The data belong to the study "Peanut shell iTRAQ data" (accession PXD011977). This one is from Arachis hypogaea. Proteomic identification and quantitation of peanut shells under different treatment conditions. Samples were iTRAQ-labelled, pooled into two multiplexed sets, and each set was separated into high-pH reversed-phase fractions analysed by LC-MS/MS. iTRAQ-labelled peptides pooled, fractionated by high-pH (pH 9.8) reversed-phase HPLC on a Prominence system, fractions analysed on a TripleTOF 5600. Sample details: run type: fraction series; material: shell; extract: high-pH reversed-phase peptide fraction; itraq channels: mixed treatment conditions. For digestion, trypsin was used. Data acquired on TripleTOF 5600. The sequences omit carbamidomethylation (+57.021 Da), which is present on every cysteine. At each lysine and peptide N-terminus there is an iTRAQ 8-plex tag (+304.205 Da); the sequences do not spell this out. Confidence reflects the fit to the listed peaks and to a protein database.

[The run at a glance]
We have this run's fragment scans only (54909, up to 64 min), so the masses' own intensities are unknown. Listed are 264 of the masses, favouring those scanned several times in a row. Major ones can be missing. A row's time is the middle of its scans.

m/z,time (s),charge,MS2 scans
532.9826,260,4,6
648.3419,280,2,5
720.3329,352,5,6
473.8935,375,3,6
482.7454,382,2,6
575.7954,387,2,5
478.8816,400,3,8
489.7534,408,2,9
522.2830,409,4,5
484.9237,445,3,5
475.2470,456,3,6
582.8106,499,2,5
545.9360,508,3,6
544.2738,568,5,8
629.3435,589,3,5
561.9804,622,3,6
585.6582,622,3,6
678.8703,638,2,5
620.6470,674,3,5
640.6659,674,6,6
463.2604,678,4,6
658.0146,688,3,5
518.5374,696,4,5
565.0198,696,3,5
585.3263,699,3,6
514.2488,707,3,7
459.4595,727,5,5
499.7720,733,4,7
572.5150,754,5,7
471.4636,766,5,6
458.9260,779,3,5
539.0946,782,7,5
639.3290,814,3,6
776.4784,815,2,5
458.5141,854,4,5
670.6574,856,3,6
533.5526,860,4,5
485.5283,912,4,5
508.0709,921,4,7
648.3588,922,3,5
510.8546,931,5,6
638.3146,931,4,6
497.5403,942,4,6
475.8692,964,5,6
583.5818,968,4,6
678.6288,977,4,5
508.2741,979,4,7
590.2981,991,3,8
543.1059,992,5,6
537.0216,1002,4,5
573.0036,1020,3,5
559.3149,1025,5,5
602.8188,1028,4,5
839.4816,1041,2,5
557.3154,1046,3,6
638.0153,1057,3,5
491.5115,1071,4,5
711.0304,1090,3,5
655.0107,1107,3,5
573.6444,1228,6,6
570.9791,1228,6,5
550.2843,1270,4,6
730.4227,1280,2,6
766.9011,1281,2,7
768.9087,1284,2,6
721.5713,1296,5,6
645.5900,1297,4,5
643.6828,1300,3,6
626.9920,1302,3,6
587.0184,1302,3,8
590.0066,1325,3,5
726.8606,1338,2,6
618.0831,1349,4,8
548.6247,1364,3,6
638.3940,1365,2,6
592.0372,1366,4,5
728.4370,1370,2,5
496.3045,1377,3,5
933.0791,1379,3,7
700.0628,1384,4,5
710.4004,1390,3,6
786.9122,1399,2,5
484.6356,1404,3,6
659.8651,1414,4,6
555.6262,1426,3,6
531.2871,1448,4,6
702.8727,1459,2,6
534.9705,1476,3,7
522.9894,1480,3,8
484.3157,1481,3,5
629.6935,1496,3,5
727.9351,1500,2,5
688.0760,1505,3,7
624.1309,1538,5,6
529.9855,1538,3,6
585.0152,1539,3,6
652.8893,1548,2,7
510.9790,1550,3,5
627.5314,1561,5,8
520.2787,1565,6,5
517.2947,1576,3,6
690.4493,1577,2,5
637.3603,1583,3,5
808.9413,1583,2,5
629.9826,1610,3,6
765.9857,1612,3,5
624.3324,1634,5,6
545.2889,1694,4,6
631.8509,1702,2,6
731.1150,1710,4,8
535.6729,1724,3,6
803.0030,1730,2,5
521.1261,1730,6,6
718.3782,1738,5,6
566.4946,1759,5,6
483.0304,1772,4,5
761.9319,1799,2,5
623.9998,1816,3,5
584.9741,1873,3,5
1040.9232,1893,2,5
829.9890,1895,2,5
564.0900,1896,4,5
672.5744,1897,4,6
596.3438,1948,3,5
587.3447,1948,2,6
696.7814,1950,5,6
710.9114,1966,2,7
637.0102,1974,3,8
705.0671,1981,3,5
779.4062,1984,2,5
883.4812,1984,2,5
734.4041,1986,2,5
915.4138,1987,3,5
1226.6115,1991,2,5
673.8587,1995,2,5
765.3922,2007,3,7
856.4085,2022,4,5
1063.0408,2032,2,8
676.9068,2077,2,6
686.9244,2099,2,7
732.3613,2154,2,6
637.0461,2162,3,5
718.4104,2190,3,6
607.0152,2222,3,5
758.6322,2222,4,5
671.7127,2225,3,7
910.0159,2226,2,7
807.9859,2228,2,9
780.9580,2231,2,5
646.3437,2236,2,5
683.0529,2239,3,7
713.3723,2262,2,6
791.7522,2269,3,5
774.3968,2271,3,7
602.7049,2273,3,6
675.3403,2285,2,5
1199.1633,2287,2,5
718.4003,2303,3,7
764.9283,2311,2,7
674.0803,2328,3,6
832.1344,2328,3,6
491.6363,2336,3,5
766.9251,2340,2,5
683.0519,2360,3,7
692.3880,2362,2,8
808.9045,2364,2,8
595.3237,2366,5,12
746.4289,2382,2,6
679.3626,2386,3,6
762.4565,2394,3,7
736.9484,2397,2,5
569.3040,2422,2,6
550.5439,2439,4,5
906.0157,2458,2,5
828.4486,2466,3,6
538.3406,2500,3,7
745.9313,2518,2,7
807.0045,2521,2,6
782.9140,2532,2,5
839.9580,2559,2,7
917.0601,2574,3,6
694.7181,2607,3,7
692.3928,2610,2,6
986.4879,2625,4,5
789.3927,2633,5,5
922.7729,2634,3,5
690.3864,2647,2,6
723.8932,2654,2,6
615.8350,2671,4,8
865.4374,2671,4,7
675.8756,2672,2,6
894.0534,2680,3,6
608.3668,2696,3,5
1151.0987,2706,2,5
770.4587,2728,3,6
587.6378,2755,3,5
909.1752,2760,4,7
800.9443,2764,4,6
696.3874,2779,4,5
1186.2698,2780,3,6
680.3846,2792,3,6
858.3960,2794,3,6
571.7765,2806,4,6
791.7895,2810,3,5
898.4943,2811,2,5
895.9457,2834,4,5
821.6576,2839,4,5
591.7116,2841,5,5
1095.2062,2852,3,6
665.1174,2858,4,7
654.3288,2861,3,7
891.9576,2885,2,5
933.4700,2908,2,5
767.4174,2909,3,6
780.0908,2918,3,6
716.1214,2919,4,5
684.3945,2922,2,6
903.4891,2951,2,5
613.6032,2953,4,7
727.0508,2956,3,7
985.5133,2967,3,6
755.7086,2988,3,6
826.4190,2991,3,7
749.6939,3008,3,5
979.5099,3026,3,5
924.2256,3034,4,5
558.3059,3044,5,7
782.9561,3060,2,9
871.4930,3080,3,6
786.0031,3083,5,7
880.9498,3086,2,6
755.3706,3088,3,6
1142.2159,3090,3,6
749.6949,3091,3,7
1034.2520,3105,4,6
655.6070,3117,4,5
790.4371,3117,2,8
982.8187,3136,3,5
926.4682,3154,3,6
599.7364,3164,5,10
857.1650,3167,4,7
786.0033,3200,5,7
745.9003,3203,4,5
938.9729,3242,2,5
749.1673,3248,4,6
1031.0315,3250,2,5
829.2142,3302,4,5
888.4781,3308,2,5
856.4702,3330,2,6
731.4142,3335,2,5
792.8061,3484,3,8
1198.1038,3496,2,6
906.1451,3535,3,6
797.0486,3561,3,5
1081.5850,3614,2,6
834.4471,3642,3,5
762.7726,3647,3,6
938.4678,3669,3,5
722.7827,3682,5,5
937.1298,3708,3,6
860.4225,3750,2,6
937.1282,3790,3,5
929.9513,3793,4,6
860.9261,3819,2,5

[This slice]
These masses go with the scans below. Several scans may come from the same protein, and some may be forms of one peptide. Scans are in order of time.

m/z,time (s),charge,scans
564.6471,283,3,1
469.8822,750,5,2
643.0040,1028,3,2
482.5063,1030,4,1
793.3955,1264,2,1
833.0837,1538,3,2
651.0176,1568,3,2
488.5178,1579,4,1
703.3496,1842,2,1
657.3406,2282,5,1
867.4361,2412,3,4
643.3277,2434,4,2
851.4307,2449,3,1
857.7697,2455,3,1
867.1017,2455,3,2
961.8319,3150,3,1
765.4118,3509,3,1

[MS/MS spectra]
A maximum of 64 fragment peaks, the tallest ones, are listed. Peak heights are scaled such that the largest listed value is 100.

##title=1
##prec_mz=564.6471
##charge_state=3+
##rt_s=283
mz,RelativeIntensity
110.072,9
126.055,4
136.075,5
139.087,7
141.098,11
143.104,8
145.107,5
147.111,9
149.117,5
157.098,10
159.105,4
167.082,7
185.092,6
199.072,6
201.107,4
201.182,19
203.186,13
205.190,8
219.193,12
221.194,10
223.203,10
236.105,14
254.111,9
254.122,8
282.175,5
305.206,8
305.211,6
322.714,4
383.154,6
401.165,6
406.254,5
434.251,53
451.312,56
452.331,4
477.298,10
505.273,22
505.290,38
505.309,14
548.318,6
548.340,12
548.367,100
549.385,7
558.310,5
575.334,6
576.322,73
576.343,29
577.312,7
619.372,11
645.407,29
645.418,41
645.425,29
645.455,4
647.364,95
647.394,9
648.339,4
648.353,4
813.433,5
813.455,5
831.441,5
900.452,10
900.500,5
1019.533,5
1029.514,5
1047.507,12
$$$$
Plausible peptides: {"EAAAPSSEPPK": "secure, 99%"}
From: Nodulin-related protein 1 (Ahy_B03g062506, A0A444ZUV7)
Annotated peaks:
451.312	y1
548.367	y2
645.425	y3
434.251	b1
505.290	b2
576.322	b3
647.364	b4
831.441	b6
1047.507	b8
558.310	b3-H2O
813.433	b6-H2O
900.452	b7-H2O
1029.514	b8-H2O
406.254	a1
477.298	a2
548.340	a3
185.092	int PS
401.165	int PSSE
305.211	whole tag

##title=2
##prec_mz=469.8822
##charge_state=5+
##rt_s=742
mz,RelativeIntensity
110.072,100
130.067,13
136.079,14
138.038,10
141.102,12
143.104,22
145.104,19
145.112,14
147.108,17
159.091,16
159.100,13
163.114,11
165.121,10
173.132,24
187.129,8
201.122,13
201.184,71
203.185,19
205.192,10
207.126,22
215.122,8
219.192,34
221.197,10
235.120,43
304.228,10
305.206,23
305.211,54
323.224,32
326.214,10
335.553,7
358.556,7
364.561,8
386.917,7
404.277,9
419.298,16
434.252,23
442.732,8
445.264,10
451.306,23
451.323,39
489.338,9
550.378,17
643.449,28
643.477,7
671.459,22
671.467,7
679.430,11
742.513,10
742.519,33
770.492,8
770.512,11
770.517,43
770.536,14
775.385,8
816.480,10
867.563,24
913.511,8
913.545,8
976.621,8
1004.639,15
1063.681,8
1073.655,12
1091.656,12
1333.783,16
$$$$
Plausible peptides: {"RPLVPHSIEVPHEVK": "secure, 99%"}
From: phosphoenolpyruvate carboxylase (Ahy_A09g041379, A0A445BCL2)
Annotated peaks:
451.323	y1
550.378	y2
679.430	y3
816.480	y4
913.545	y5
671.459	b3
770.517	b4
867.563	b5
1004.639	b6
335.553	b6 3+
1091.656	b7
364.561	b7 3+
1333.783	b9
445.264	b9 3+
1073.655	b7-H2O
643.449	a3
742.519	a4
110.072	imm H
305.211	whole tag

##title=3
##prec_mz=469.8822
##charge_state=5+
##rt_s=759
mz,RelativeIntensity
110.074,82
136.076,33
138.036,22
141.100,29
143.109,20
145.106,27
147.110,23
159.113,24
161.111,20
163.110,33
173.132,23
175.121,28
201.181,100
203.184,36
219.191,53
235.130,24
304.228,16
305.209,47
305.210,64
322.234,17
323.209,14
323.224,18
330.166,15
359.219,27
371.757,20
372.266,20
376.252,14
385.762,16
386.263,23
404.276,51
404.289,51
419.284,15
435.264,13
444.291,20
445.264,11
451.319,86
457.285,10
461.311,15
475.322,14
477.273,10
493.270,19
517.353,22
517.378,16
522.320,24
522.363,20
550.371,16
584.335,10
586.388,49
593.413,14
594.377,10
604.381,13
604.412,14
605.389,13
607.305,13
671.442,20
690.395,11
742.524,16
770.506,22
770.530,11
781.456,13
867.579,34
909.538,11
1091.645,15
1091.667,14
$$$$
Same precursor as scan 2 and at about the same time. Recurring here: scan 2's b4, b5, b7, b9 3+ and y1.
Plausible peptides: {"RPLVPHSIEVPHEVK": "probable, 95%"}
From: phosphoenolpyruvate carboxylase (Ahy_A09g041379, A0A445BCL2)
Annotated peaks:
451.319	y1
461.311	b1
671.442	b3
770.530	b4
385.762	b4 2+
867.579	b5
1091.667	b7
445.264	b9 3+
742.524	a4
110.074	imm H
305.210	whole tag

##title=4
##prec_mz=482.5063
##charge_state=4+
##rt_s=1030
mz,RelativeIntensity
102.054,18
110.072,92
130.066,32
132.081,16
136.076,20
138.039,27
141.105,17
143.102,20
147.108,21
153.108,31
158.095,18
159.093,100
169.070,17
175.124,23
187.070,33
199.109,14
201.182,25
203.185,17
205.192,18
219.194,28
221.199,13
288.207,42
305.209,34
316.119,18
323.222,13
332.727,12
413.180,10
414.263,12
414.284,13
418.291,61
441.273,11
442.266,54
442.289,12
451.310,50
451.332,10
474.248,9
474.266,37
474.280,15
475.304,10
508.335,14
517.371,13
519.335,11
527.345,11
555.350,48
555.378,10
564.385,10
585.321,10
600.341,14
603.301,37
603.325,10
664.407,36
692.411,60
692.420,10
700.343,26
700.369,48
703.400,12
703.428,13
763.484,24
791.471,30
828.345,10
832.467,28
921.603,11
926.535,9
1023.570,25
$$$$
Plausible peptides: {"HLHVYSWPEGELR": "secure, 99%"}
From: Selenium-binding protein (Ahy_B03g068764, A0A445AAR7)
Annotated peaks:
288.207	y2
474.266	y4
603.301	y5
700.369	y6
442.266	b1
555.350	b2
692.411	b3
791.471	b4
158.095	y1-NH3
1023.570	b6-H2O
414.284	a1
664.407	a3
763.484	a4
187.070	int EG
413.180	int WPE
102.054	imm E
110.072	imm H
136.076	imm Y
159.093	imm W
305.209	whole tag

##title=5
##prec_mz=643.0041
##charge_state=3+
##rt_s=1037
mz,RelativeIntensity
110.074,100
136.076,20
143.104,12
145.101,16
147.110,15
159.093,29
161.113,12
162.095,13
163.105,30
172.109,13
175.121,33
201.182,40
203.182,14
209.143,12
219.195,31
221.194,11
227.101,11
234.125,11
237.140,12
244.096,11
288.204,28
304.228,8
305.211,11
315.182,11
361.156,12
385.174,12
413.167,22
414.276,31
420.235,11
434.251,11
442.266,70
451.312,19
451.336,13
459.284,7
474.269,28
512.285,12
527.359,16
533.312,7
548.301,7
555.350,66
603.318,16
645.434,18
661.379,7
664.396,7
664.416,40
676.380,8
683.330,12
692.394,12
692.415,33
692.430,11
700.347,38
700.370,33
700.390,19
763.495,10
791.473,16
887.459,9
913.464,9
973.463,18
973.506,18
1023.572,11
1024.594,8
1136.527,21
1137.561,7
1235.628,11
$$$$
Same neutral mass as scan 4, at another charge and at about the same time. Recurring here: that scan's b1, b2, b3, b4, y2, y4 and y6.
Plausible peptides: {"HLHVYSWPEGELR": "secure, 99%"}
From: Selenium-binding protein (Ahy_B03g068764, A0A445AAR7)
Annotated peaks:
175.121	y1
288.204	y2
474.269	y4
603.318	y5
700.370	y6
973.463	y8
1136.527	y9
1235.628	y10
442.266	b1
555.350	b2
692.415	b3
791.473	b4
683.330	y6-NH3
1023.572	b6-H2O
512.285	b6-H2O 2+
414.276	a1
527.359	a2
664.416	a3
227.101	int PE
413.167	int PEGE
110.074	imm H
136.076	imm Y
159.093	imm W
305.211	whole tag

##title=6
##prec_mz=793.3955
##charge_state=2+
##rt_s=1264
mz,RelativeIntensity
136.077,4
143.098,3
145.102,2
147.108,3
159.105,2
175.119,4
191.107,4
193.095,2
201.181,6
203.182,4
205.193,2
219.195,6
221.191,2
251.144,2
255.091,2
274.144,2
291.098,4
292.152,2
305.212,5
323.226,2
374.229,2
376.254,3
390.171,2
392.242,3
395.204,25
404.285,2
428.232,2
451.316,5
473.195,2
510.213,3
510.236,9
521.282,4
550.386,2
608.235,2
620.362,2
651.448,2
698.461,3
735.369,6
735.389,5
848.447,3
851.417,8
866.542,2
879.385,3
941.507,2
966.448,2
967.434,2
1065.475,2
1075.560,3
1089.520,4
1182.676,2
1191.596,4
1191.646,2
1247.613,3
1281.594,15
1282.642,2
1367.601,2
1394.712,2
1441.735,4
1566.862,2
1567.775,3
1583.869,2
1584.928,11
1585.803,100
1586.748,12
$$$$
Plausible peptides: {"SEVDLLDDGYR": "uncertain, 50%", "SEVDILDDGYR": "uncertain, 50%"}
These differ only by I and L, which have the same mass.
From: WRKY domain-containing protein (Ahy_A05g021719, A0A445CY57)
Annotated peaks (top candidate):
175.119	y1
395.204	y3
510.236	y4
851.417	y7
966.448	y8
392.242	b1
521.282	b2
620.362	b3
735.389	b4
1191.596	b8
608.235	y5-NH3
1585.803	p
136.077	imm Y
305.212	whole tag

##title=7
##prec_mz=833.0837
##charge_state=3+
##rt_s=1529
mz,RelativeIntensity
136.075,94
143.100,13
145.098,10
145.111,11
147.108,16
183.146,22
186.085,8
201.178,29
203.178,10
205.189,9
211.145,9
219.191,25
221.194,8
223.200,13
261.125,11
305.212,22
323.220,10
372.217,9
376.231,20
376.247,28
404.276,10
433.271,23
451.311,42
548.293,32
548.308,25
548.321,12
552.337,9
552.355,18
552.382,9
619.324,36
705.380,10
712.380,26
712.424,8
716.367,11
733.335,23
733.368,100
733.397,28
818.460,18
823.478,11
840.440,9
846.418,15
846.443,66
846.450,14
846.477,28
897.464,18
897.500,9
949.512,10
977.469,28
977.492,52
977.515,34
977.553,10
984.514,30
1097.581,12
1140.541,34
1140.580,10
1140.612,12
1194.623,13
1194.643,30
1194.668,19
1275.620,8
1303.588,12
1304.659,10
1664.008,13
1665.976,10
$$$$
Plausible peptides: {"AGN[+0.9840]ANIMYYPLSGQCTK": "secure, 98%"}
From: Glycoside hydrolase family 5 domain-containing protein (Ahy_A02g005385, A0A445E6U9)
Annotated peaks:
451.311	y1
552.355	y2
712.380	y3
840.440	y4
897.464	y5
984.514	y6
1097.581	y7
1194.643	y8
376.247	b1
433.271	b2
548.293	b3
619.324	b4
733.368	b5
846.450	b6
977.492	b7
1140.580	b8
705.380	a5
818.460	a6
186.085	int AN
136.075	imm Y
305.212	whole tag

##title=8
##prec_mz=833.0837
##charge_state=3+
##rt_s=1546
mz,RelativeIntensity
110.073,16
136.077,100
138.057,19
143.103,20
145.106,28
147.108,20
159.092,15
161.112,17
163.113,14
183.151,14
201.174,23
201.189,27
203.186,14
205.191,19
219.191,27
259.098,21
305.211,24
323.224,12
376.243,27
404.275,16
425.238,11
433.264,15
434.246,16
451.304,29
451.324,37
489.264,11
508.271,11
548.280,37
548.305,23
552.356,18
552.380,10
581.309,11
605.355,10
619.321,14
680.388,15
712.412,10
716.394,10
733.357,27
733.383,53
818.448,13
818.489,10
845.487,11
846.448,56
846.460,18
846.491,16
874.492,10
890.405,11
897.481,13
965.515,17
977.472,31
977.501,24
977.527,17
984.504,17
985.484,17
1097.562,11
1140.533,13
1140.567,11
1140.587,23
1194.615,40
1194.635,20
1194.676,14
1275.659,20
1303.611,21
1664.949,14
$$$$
The same precursor as scan 7 and at about the same time. The peaks in common include that scan's b5, b6, b7, b8, y2, y5, y6 and y8.
Plausible peptides: {"AGN[+0.9840]ANIMYYPLSGQCTK": "favoured, 80%", "AGNAN[+0.9840]IMYYPLSGQCTK": "outside chance, 15%"}
The fragments leave the site open.
From: Glycoside hydrolase family 5 domain-containing protein (Ahy_A02g005385, A0A445E6U9)
Annotated peaks (top candidate):
451.324	y1
552.356	y2
897.481	y5
984.504	y6
1194.635	y8
376.243	b1
433.264	b2
548.305	b3
733.383	b5
846.460	b6
977.501	b7
1140.567	b8
1303.611	b9
136.077	imm Y
305.211	whole tag

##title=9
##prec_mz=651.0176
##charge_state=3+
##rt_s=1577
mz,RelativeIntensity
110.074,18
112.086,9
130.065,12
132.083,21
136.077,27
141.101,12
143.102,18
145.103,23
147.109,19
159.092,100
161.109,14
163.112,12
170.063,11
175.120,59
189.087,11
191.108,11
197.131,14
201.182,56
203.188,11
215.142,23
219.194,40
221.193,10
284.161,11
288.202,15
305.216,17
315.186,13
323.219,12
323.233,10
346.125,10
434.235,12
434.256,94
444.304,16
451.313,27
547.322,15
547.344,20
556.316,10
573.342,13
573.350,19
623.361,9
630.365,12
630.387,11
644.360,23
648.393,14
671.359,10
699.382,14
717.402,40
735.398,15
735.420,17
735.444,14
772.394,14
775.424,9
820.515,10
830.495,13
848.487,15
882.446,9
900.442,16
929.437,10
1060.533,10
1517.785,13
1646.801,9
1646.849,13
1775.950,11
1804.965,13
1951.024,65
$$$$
Plausible peptides: {"EITSIWQTDELRR": "secure, 99%"}
From: phosphoenolpyruvate carboxylase (Ahy_A09g041379, A0A445BCL2)
Annotated peaks:
175.120	y1
444.304	y3
573.350	y4
1517.785	y12
434.256	b1
547.344	b2
648.393	b3
735.420	b4
848.487	b5
556.316	y4-NH3
671.359	y5-NH3
772.394	y6-NH3
900.442	y7-NH3
630.387	b3-H2O
717.402	b4-H2O
830.495	b5-H2O
820.515	a5
346.125	int TDE
159.092	imm W
305.216	whole tag

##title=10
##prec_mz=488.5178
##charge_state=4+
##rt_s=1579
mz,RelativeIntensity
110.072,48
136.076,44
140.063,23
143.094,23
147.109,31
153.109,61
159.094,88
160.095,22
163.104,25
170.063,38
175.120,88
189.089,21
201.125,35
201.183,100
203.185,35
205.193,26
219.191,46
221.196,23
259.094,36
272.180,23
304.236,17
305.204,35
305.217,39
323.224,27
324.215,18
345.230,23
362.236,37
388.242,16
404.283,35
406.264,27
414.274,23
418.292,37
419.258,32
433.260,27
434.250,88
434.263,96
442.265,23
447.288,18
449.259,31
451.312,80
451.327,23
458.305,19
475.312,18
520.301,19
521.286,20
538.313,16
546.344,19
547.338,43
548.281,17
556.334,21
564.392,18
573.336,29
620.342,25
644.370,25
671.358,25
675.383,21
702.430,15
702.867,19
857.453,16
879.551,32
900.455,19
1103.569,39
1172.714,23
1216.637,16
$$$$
Same neutral mass as scan 9, in a different charge state and at about the same time. Shared peaks include scan 9's b1, b2, y1 and y4.
Plausible peptides: {"EITSIWQTDELRR": "secure, 98%"}
From: phosphoenolpyruvate carboxylase (Ahy_A09g041379, A0A445BCL2)
Annotated peaks:
175.120	y1
573.336	y4
1103.569	y8
1216.637	y9
702.867	y11 2+
434.250	b1
547.338	b2
671.358	y5-NH3
900.455	y7-NH3
406.264	a1
159.094	imm W

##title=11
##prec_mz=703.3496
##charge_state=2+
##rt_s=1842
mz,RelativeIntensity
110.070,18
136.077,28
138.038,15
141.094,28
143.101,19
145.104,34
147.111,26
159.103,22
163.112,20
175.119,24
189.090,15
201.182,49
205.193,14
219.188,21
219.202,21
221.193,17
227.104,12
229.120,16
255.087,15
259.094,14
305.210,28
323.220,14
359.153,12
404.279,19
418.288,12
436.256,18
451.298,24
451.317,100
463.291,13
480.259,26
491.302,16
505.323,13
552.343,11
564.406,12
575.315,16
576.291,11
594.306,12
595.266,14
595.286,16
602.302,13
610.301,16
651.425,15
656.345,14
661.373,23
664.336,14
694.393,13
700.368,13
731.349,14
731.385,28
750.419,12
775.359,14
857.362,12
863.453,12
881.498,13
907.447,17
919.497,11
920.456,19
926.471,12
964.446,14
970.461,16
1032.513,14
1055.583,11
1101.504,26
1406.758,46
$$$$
Plausible peptides: {"MLFN[+0.9840]DAFSR": "favoured, 75%"}
From: 1,3-beta-glucan synthase (Ahy_A03g015267, A0A445E0E1), if the peptide is right
Annotated peaks:
175.119	y1
480.259	y4
595.286	y5
970.461	y8
436.256	b1
926.471	b5

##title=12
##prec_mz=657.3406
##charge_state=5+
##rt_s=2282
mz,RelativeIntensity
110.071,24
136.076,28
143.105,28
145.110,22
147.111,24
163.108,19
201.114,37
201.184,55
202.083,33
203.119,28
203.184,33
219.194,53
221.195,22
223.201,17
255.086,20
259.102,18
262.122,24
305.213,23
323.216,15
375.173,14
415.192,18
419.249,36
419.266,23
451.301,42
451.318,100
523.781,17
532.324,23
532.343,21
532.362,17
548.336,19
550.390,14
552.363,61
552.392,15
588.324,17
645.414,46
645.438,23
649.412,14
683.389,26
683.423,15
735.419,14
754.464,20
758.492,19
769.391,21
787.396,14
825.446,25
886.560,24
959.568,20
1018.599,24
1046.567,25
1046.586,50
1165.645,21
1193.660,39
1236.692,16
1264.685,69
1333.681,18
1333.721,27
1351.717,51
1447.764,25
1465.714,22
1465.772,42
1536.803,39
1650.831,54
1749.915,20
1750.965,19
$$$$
Plausible peptides: {"SRPTVNSFASNANVFNSNFVAAMTK": "secure, 99%"}
From: Peroxidase (Ahy_A01g003432, A0A445ETI3)
Annotated peaks:
451.318	y1
552.363	y2
548.336	b2
959.568	b6
1046.586	b7
1193.660	b8
1264.685	b9
1351.717	b10
1465.772	b11
1536.803	b12
1650.831	b13
1749.915	b14
588.324	b8-H2O 2+
1333.721	b10-H2O
1447.764	b11-H2O
1236.692	a9
305.213	whole tag

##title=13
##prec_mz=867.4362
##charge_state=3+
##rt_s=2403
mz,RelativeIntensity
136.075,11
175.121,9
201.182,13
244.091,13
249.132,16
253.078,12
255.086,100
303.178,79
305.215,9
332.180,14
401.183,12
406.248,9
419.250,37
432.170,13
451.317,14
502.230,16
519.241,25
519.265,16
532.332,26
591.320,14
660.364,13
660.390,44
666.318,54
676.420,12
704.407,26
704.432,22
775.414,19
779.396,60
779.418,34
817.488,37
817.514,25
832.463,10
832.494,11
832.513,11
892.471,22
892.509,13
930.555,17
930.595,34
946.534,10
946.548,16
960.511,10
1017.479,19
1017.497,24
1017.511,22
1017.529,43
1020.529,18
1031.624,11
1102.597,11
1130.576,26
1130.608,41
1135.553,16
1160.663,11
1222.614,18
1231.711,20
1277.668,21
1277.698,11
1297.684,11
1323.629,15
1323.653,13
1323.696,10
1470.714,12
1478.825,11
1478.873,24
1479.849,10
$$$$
Plausible peptides: {"NLQN[+0.9840]GQGLFTSDQILFTDQR": "secure, 98%"}
From: a variant or close relative of Peroxidase (Ahy_A01g003432, A0A445ETI3)
Annotated peaks:
175.121	y1
303.178	y2
519.241	y4
666.318	y5
779.396	y6
892.471	y7
1020.529	y8
1135.553	y9
1222.614	y10
1323.653	y11
1470.714	y12
419.250	b1
532.332	b2
660.390	b3
775.414	b4
832.463	b5
960.511	b6
1017.529	b7
1130.608	b8
1277.668	b9
401.183	y3-NH3
502.230	y4-NH3
244.091	int QN[+0.9840]
432.170	int TSDQ

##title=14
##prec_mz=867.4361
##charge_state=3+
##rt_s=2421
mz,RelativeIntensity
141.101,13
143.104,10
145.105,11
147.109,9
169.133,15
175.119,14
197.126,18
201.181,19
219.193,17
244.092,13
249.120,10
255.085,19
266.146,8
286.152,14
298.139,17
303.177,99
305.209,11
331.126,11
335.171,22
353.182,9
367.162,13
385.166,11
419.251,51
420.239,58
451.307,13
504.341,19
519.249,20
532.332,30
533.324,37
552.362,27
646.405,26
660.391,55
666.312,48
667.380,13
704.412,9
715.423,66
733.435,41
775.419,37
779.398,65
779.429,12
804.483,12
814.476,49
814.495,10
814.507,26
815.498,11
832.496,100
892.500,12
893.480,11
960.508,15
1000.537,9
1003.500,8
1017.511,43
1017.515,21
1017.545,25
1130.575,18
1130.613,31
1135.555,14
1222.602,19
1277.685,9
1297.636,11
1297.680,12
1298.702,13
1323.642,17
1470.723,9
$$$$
Same precursor as scan 13 and at about the same time. The peaks in common include that scan's y2, y4, y5, y6, y9, y10, y11 and y12.
Plausible peptides: {"NLQN[+0.9840]GQGLFTSDQILFTDQR": "secure, 98%"}
From: a variant or close relative of Peroxidase (Ahy_A01g003432, A0A445ETI3)
Annotated peaks:
175.119	y1
303.177	y2
519.249	y4
666.312	y5
779.398	y6
892.500	y7
1135.555	y9
1222.602	y10
1323.642	y11
1470.723	y12
419.251	b1
532.332	b2
660.391	b3
775.419	b4
960.508	b6
1017.515	b7
1130.613	b8
1277.685	b9
286.152	y2-NH3
1003.500	y8-NH3
504.341	a2
305.209	whole tag

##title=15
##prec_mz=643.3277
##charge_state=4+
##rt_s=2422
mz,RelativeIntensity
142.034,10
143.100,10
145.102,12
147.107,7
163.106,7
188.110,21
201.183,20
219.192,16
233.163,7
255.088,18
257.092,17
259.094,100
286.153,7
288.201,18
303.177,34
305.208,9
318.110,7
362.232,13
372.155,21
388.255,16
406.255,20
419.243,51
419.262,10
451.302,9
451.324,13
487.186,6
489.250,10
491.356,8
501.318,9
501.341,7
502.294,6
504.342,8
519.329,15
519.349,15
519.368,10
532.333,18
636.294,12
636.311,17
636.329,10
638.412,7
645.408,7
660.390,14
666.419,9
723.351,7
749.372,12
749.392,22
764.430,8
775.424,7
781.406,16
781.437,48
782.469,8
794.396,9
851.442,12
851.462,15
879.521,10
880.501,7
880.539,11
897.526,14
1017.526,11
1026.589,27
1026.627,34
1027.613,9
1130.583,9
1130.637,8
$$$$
Plausible peptides: {"NLQN[+0.9840]GQGLFTSDQILFADQR": "probable, 90%"}
From: Peroxidase (Ahy_A01g003432, A0A445ETI3)
Annotated peaks:
303.177	y2
489.250	y4
636.311	y5
749.392	y6
419.262	b1
532.333	b2
660.390	b3
775.424	b4
1017.526	b7
286.153	y2-NH3
504.342	a2

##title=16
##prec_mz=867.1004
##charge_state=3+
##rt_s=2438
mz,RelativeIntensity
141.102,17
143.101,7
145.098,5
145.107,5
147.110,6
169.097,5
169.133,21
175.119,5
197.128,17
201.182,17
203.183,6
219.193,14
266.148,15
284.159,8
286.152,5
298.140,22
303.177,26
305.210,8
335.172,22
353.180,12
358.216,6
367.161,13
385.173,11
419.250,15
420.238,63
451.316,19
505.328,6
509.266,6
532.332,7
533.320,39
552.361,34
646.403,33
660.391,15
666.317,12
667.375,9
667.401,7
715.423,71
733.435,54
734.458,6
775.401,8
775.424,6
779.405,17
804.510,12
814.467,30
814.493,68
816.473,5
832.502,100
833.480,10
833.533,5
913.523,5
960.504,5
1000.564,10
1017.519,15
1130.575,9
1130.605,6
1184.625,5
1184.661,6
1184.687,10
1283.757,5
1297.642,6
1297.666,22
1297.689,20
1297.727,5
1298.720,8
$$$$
Relative to scan 14, the neutral mass is about 1.01 Da lighter. Recurring here: scan 14's b1, b2, b3, y1, y2, y5 and y6.
Plausible peptides: {"NLQNGQGLFTSDQILFTDQR": "probable, 90%"}
From: a variant or close relative of Peroxidase (Ahy_A01g003432, A0A445ETI3)
Annotated peaks:
175.119	y1
303.177	y2
666.317	y5
779.405	y6
419.250	b1
532.332	b2
660.391	b3
286.152	y2-NH3
305.210	whole tag

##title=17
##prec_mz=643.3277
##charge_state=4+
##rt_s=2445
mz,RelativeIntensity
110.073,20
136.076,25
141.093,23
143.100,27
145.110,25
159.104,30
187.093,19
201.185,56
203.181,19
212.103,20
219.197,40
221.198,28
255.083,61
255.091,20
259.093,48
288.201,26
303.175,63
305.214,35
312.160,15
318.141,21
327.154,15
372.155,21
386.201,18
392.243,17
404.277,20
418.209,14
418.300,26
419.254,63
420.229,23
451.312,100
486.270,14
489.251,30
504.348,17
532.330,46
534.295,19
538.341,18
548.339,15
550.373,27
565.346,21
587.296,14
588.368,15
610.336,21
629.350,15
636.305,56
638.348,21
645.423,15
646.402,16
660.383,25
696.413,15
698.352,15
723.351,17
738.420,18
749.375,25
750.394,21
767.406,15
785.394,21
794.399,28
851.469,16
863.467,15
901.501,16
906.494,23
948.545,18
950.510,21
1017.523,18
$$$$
The same precursor as scan 15 and at about the same time. Shared peaks include that scan's b1, b2, b7, y2, y4 and y5.
Plausible peptides: {"NLQN[+0.9840]GQGLFTSDQILFADQR": "uncertain, 55%"}
From: Peroxidase (Ahy_A01g003432, A0A445ETI3), if the peptide is right
Annotated peaks:
303.175	y2
418.209	y3
489.251	y4
636.305	y5
419.254	b1
532.330	b2
1017.523	b7
504.348	a2
305.214	whole tag

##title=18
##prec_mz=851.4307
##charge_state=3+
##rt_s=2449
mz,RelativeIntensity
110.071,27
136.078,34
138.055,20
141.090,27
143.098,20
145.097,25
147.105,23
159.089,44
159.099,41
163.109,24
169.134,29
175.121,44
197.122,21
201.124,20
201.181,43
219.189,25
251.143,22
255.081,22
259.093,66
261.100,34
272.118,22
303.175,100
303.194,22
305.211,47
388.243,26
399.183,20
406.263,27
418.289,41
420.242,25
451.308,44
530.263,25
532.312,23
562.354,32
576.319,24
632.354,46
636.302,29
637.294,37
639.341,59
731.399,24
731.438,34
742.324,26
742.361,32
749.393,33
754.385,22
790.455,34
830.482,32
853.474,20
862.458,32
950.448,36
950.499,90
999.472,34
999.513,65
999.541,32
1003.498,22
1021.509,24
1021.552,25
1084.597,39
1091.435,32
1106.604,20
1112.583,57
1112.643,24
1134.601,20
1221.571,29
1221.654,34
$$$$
Plausible peptides: {"NLQN[-17.0265]GQGLFTSDQILFADQR": "outside chance, 10%", "N[-17.0265]LQNGQGLFTSDQILFADQR": "outside chance, 10%", "NLQ[-17.0265]NGQGLFTSDQILFADQR": "outside chance, 5%", "NLQNGQ[-17.0265]GLFTSDQILFADQR": "outside chance, 5%"}
The fragments leave the site open.
From: Peroxidase (Ahy_A01g003432, A0A445ETI3), if the peptide is right
Annotated peaks (top candidate):
175.121	y1
303.175	y2
636.302	y5
749.393	y6
862.458	y7
999.513	b7
1112.583	b8
1084.597	a8
305.211	whole tag

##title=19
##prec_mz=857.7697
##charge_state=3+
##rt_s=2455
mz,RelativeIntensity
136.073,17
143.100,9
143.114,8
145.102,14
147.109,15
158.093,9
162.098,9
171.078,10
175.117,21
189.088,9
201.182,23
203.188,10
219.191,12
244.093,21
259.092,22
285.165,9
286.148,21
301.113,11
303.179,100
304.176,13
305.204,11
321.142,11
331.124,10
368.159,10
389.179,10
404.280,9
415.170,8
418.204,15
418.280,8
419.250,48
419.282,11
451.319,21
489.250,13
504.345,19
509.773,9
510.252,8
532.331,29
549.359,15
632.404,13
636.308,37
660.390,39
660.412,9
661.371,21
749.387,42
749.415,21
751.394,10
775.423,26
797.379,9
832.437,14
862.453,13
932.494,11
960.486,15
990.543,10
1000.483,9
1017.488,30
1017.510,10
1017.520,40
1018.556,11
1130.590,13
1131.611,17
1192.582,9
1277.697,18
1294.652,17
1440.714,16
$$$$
Plausible peptides: {"NLQN[+0.9840]GQGLFTSDQILFADQR selected as M+1": "probable, 90%"}
From: Peroxidase (Ahy_A01g003432, A0A445ETI3)
Annotated peaks:
175.117	y1
303.179	y2
418.204	y3
489.250	y4
636.308	y5
749.387	y6
990.543	y8
1192.582	y10
1440.714	y12
419.250	b1
532.331	b2
660.390	b3
775.423	b4
832.437	b5
960.486	b6
1017.520	b7
1130.590	b8
1277.697	b9
158.093	y1-NH3
285.165	y2-H2O
286.148	y2-NH3
797.379	y14-NH3 2+
1000.483	b7-NH3
504.345	a2
632.404	a3
244.093	int QN[+0.9840]
301.113	int QN[+0.9840]G
331.124	int SDQ

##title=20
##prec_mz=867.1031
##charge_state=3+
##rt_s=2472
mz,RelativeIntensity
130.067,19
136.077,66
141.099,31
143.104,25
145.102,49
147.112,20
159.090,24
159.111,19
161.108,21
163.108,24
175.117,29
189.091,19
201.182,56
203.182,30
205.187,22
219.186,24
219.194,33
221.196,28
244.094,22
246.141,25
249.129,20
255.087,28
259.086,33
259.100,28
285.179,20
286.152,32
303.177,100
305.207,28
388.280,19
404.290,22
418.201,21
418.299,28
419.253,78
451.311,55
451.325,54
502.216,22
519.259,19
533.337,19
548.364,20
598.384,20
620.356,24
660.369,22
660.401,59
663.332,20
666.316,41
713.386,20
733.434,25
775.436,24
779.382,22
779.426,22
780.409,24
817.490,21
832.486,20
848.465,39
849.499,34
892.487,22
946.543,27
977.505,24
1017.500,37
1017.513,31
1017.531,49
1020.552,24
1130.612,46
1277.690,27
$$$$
The same precursor as scan 16. The peaks in common include scan 16's b1, b3, y1, y2 and y5.
Plausible peptides: {"NLQNGQGLFTSDQILFTDQR": "probable, 90%"}
From: a variant or close relative of Peroxidase (Ahy_A01g003432, A0A445ETI3)
Annotated peaks:
175.117	y1
303.177	y2
418.201	y3
519.259	y4
666.316	y5
892.487	y7
1020.552	y8
419.253	b1
660.401	b3
286.152	y2-NH3
502.216	y4-NH3

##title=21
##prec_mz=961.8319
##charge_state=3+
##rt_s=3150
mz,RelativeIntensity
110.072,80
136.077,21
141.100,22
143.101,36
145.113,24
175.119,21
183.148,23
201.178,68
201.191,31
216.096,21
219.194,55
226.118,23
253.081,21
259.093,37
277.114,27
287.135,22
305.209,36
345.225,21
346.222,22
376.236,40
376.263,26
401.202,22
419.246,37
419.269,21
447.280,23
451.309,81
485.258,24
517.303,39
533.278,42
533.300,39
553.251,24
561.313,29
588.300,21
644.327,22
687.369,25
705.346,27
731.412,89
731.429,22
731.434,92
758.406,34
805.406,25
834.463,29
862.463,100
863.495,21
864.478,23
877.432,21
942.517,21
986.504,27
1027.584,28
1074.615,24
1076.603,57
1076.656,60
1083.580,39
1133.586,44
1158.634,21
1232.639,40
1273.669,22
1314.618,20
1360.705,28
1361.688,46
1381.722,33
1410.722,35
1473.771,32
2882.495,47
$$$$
Plausible peptides: {"NNPQVLGMN[+0.9840]HIQVFEAVVNELGR": "probable, 95%"}
From: Glycoside hydrolase family 5 domain-containing protein (Ahy_A02g005385, A0A445E6U9)
Annotated peaks:
175.119	y1
345.225	y3
588.300	y5
687.369	y6
1133.586	y10
1360.705	y12
533.300	b2
758.406	b4
1027.584	b7
1158.634	b8
1273.669	b9
1410.722	b10
485.258	y9-NH3 2+
110.072	imm H

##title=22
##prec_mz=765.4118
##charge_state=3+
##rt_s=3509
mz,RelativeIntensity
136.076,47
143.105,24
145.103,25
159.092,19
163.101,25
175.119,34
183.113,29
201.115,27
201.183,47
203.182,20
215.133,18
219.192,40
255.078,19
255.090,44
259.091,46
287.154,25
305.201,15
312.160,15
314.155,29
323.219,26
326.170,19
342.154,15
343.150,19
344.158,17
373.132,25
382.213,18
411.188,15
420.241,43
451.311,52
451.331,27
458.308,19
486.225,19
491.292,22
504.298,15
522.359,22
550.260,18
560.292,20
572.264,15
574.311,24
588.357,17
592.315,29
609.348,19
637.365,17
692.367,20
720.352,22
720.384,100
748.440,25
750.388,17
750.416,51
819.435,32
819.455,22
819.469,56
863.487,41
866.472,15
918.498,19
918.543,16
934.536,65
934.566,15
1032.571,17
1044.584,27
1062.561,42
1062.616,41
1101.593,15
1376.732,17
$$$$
Plausible peptides: {"DATQVVNSLQALYEIAVR": "secure, 99%"}
From: 1,3-beta-glucan synthase (Ahy_A03g015267, A0A445E0E1)
Annotated peaks:
175.119	y1
458.308	y4
750.416	y6
863.487	y7
934.536	y8
1376.732	y12
420.241	b1
592.315	b3
720.384	b4
819.455	b5
1032.571	b7
1044.584	y9-H2O
574.311	b3-H2O
1101.593	b8-H2O
136.076	imm Y

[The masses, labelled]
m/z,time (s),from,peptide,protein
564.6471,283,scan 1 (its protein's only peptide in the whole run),EAAAPSSEPPK,Nodulin-related protein 1 (A0A444ZUV7) (rests on one peptide)
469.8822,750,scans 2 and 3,RPLVPHSIEVPHEVK,phosphoenolpyruvate carboxylase (A0A445BCL2)
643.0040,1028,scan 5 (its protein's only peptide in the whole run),HLHVYSWPEGELR,Selenium-binding protein (A0A445AAR7) (rests on one peptide)
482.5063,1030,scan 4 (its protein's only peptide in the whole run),HLHVYSWPEGELR,Selenium-binding protein (A0A445AAR7) (rests on one peptide)
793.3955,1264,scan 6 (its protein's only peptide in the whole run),SEVDLLDDGYR (I or L uncertain),WRKY domain-containing protein (A0A445CY57) (rests on one peptide)
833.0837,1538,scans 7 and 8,AGN[+0.9840]ANIMYYPLSGQCTK,Glycoside hydrolase family 5 domain-containing protein (A0A445E6U9)
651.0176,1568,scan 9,EITSIWQTDELRR,phosphoenolpyruvate carboxylase (A0A445BCL2)
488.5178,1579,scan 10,EITSIWQTDELRR,phosphoenolpyruvate carboxylase (A0A445BCL2)
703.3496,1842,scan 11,MLFN[+0.9840]DAFSR (uncertain),"1,3-beta-glucan synthase (A0A445E0E1), if the peptide is right"
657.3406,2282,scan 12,SRPTVNSFASNANVFNSNFVAAMTK,Peroxidase (A0A445ETI3)
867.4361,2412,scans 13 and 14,NLQN[+0.9840]GQGLFTSDQILFTDQR,a variant or close relative of Peroxidase (A0A445ETI3)
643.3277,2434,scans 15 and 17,NLQN[+0.9840]GQGLFTSDQILFADQR,Peroxidase (A0A445ETI3)
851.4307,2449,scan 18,NLQN[-17.0265]GQGLFTSDQILFADQR (only a guess),"Peroxidase (A0A445ETI3), if the peptide is right"
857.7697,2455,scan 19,NLQN[+0.9840]GQGLFTSDQILFADQR selected as M+1,Peroxidase (A0A445ETI3)
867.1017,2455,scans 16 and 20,NLQNGQGLFTSDQILFTDQR,a variant or close relative of Peroxidase (A0A445ETI3)
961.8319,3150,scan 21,NNPQVLGMN[+0.9840]HIQVFEAVVNELGR,Glycoside hydrolase family 5 domain-containing protein (A0A445E6U9)
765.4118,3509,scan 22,DATQVVNSLQALYEIAVR,"1,3-beta-glucan synthase (A0A445E0E1)"

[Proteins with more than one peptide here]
- Scans 2, 3, 9 and 10: 2 peptides of phosphoenolpyruvate carboxylase (Ahy_A09g041379, A0A445BCL2). These scans cover residues 258-270 and 640-654 of its 1096 residues.
- Scans 7, 8 and 21: 2 peptides of Glycoside hydrolase family 5 domain-containing protein (Ahy_A02g005385, A0A445E6U9). These scans cover residues 121-143 and 405-421 of its 542 residues.
- Scans 12, 13, 14, 15, 16, 19 and 20: 3 peptides of Peroxidase (Ahy_A01g003432, A0A445ETI3) or of its close relatives. Scans 17 and 18 may belong here too.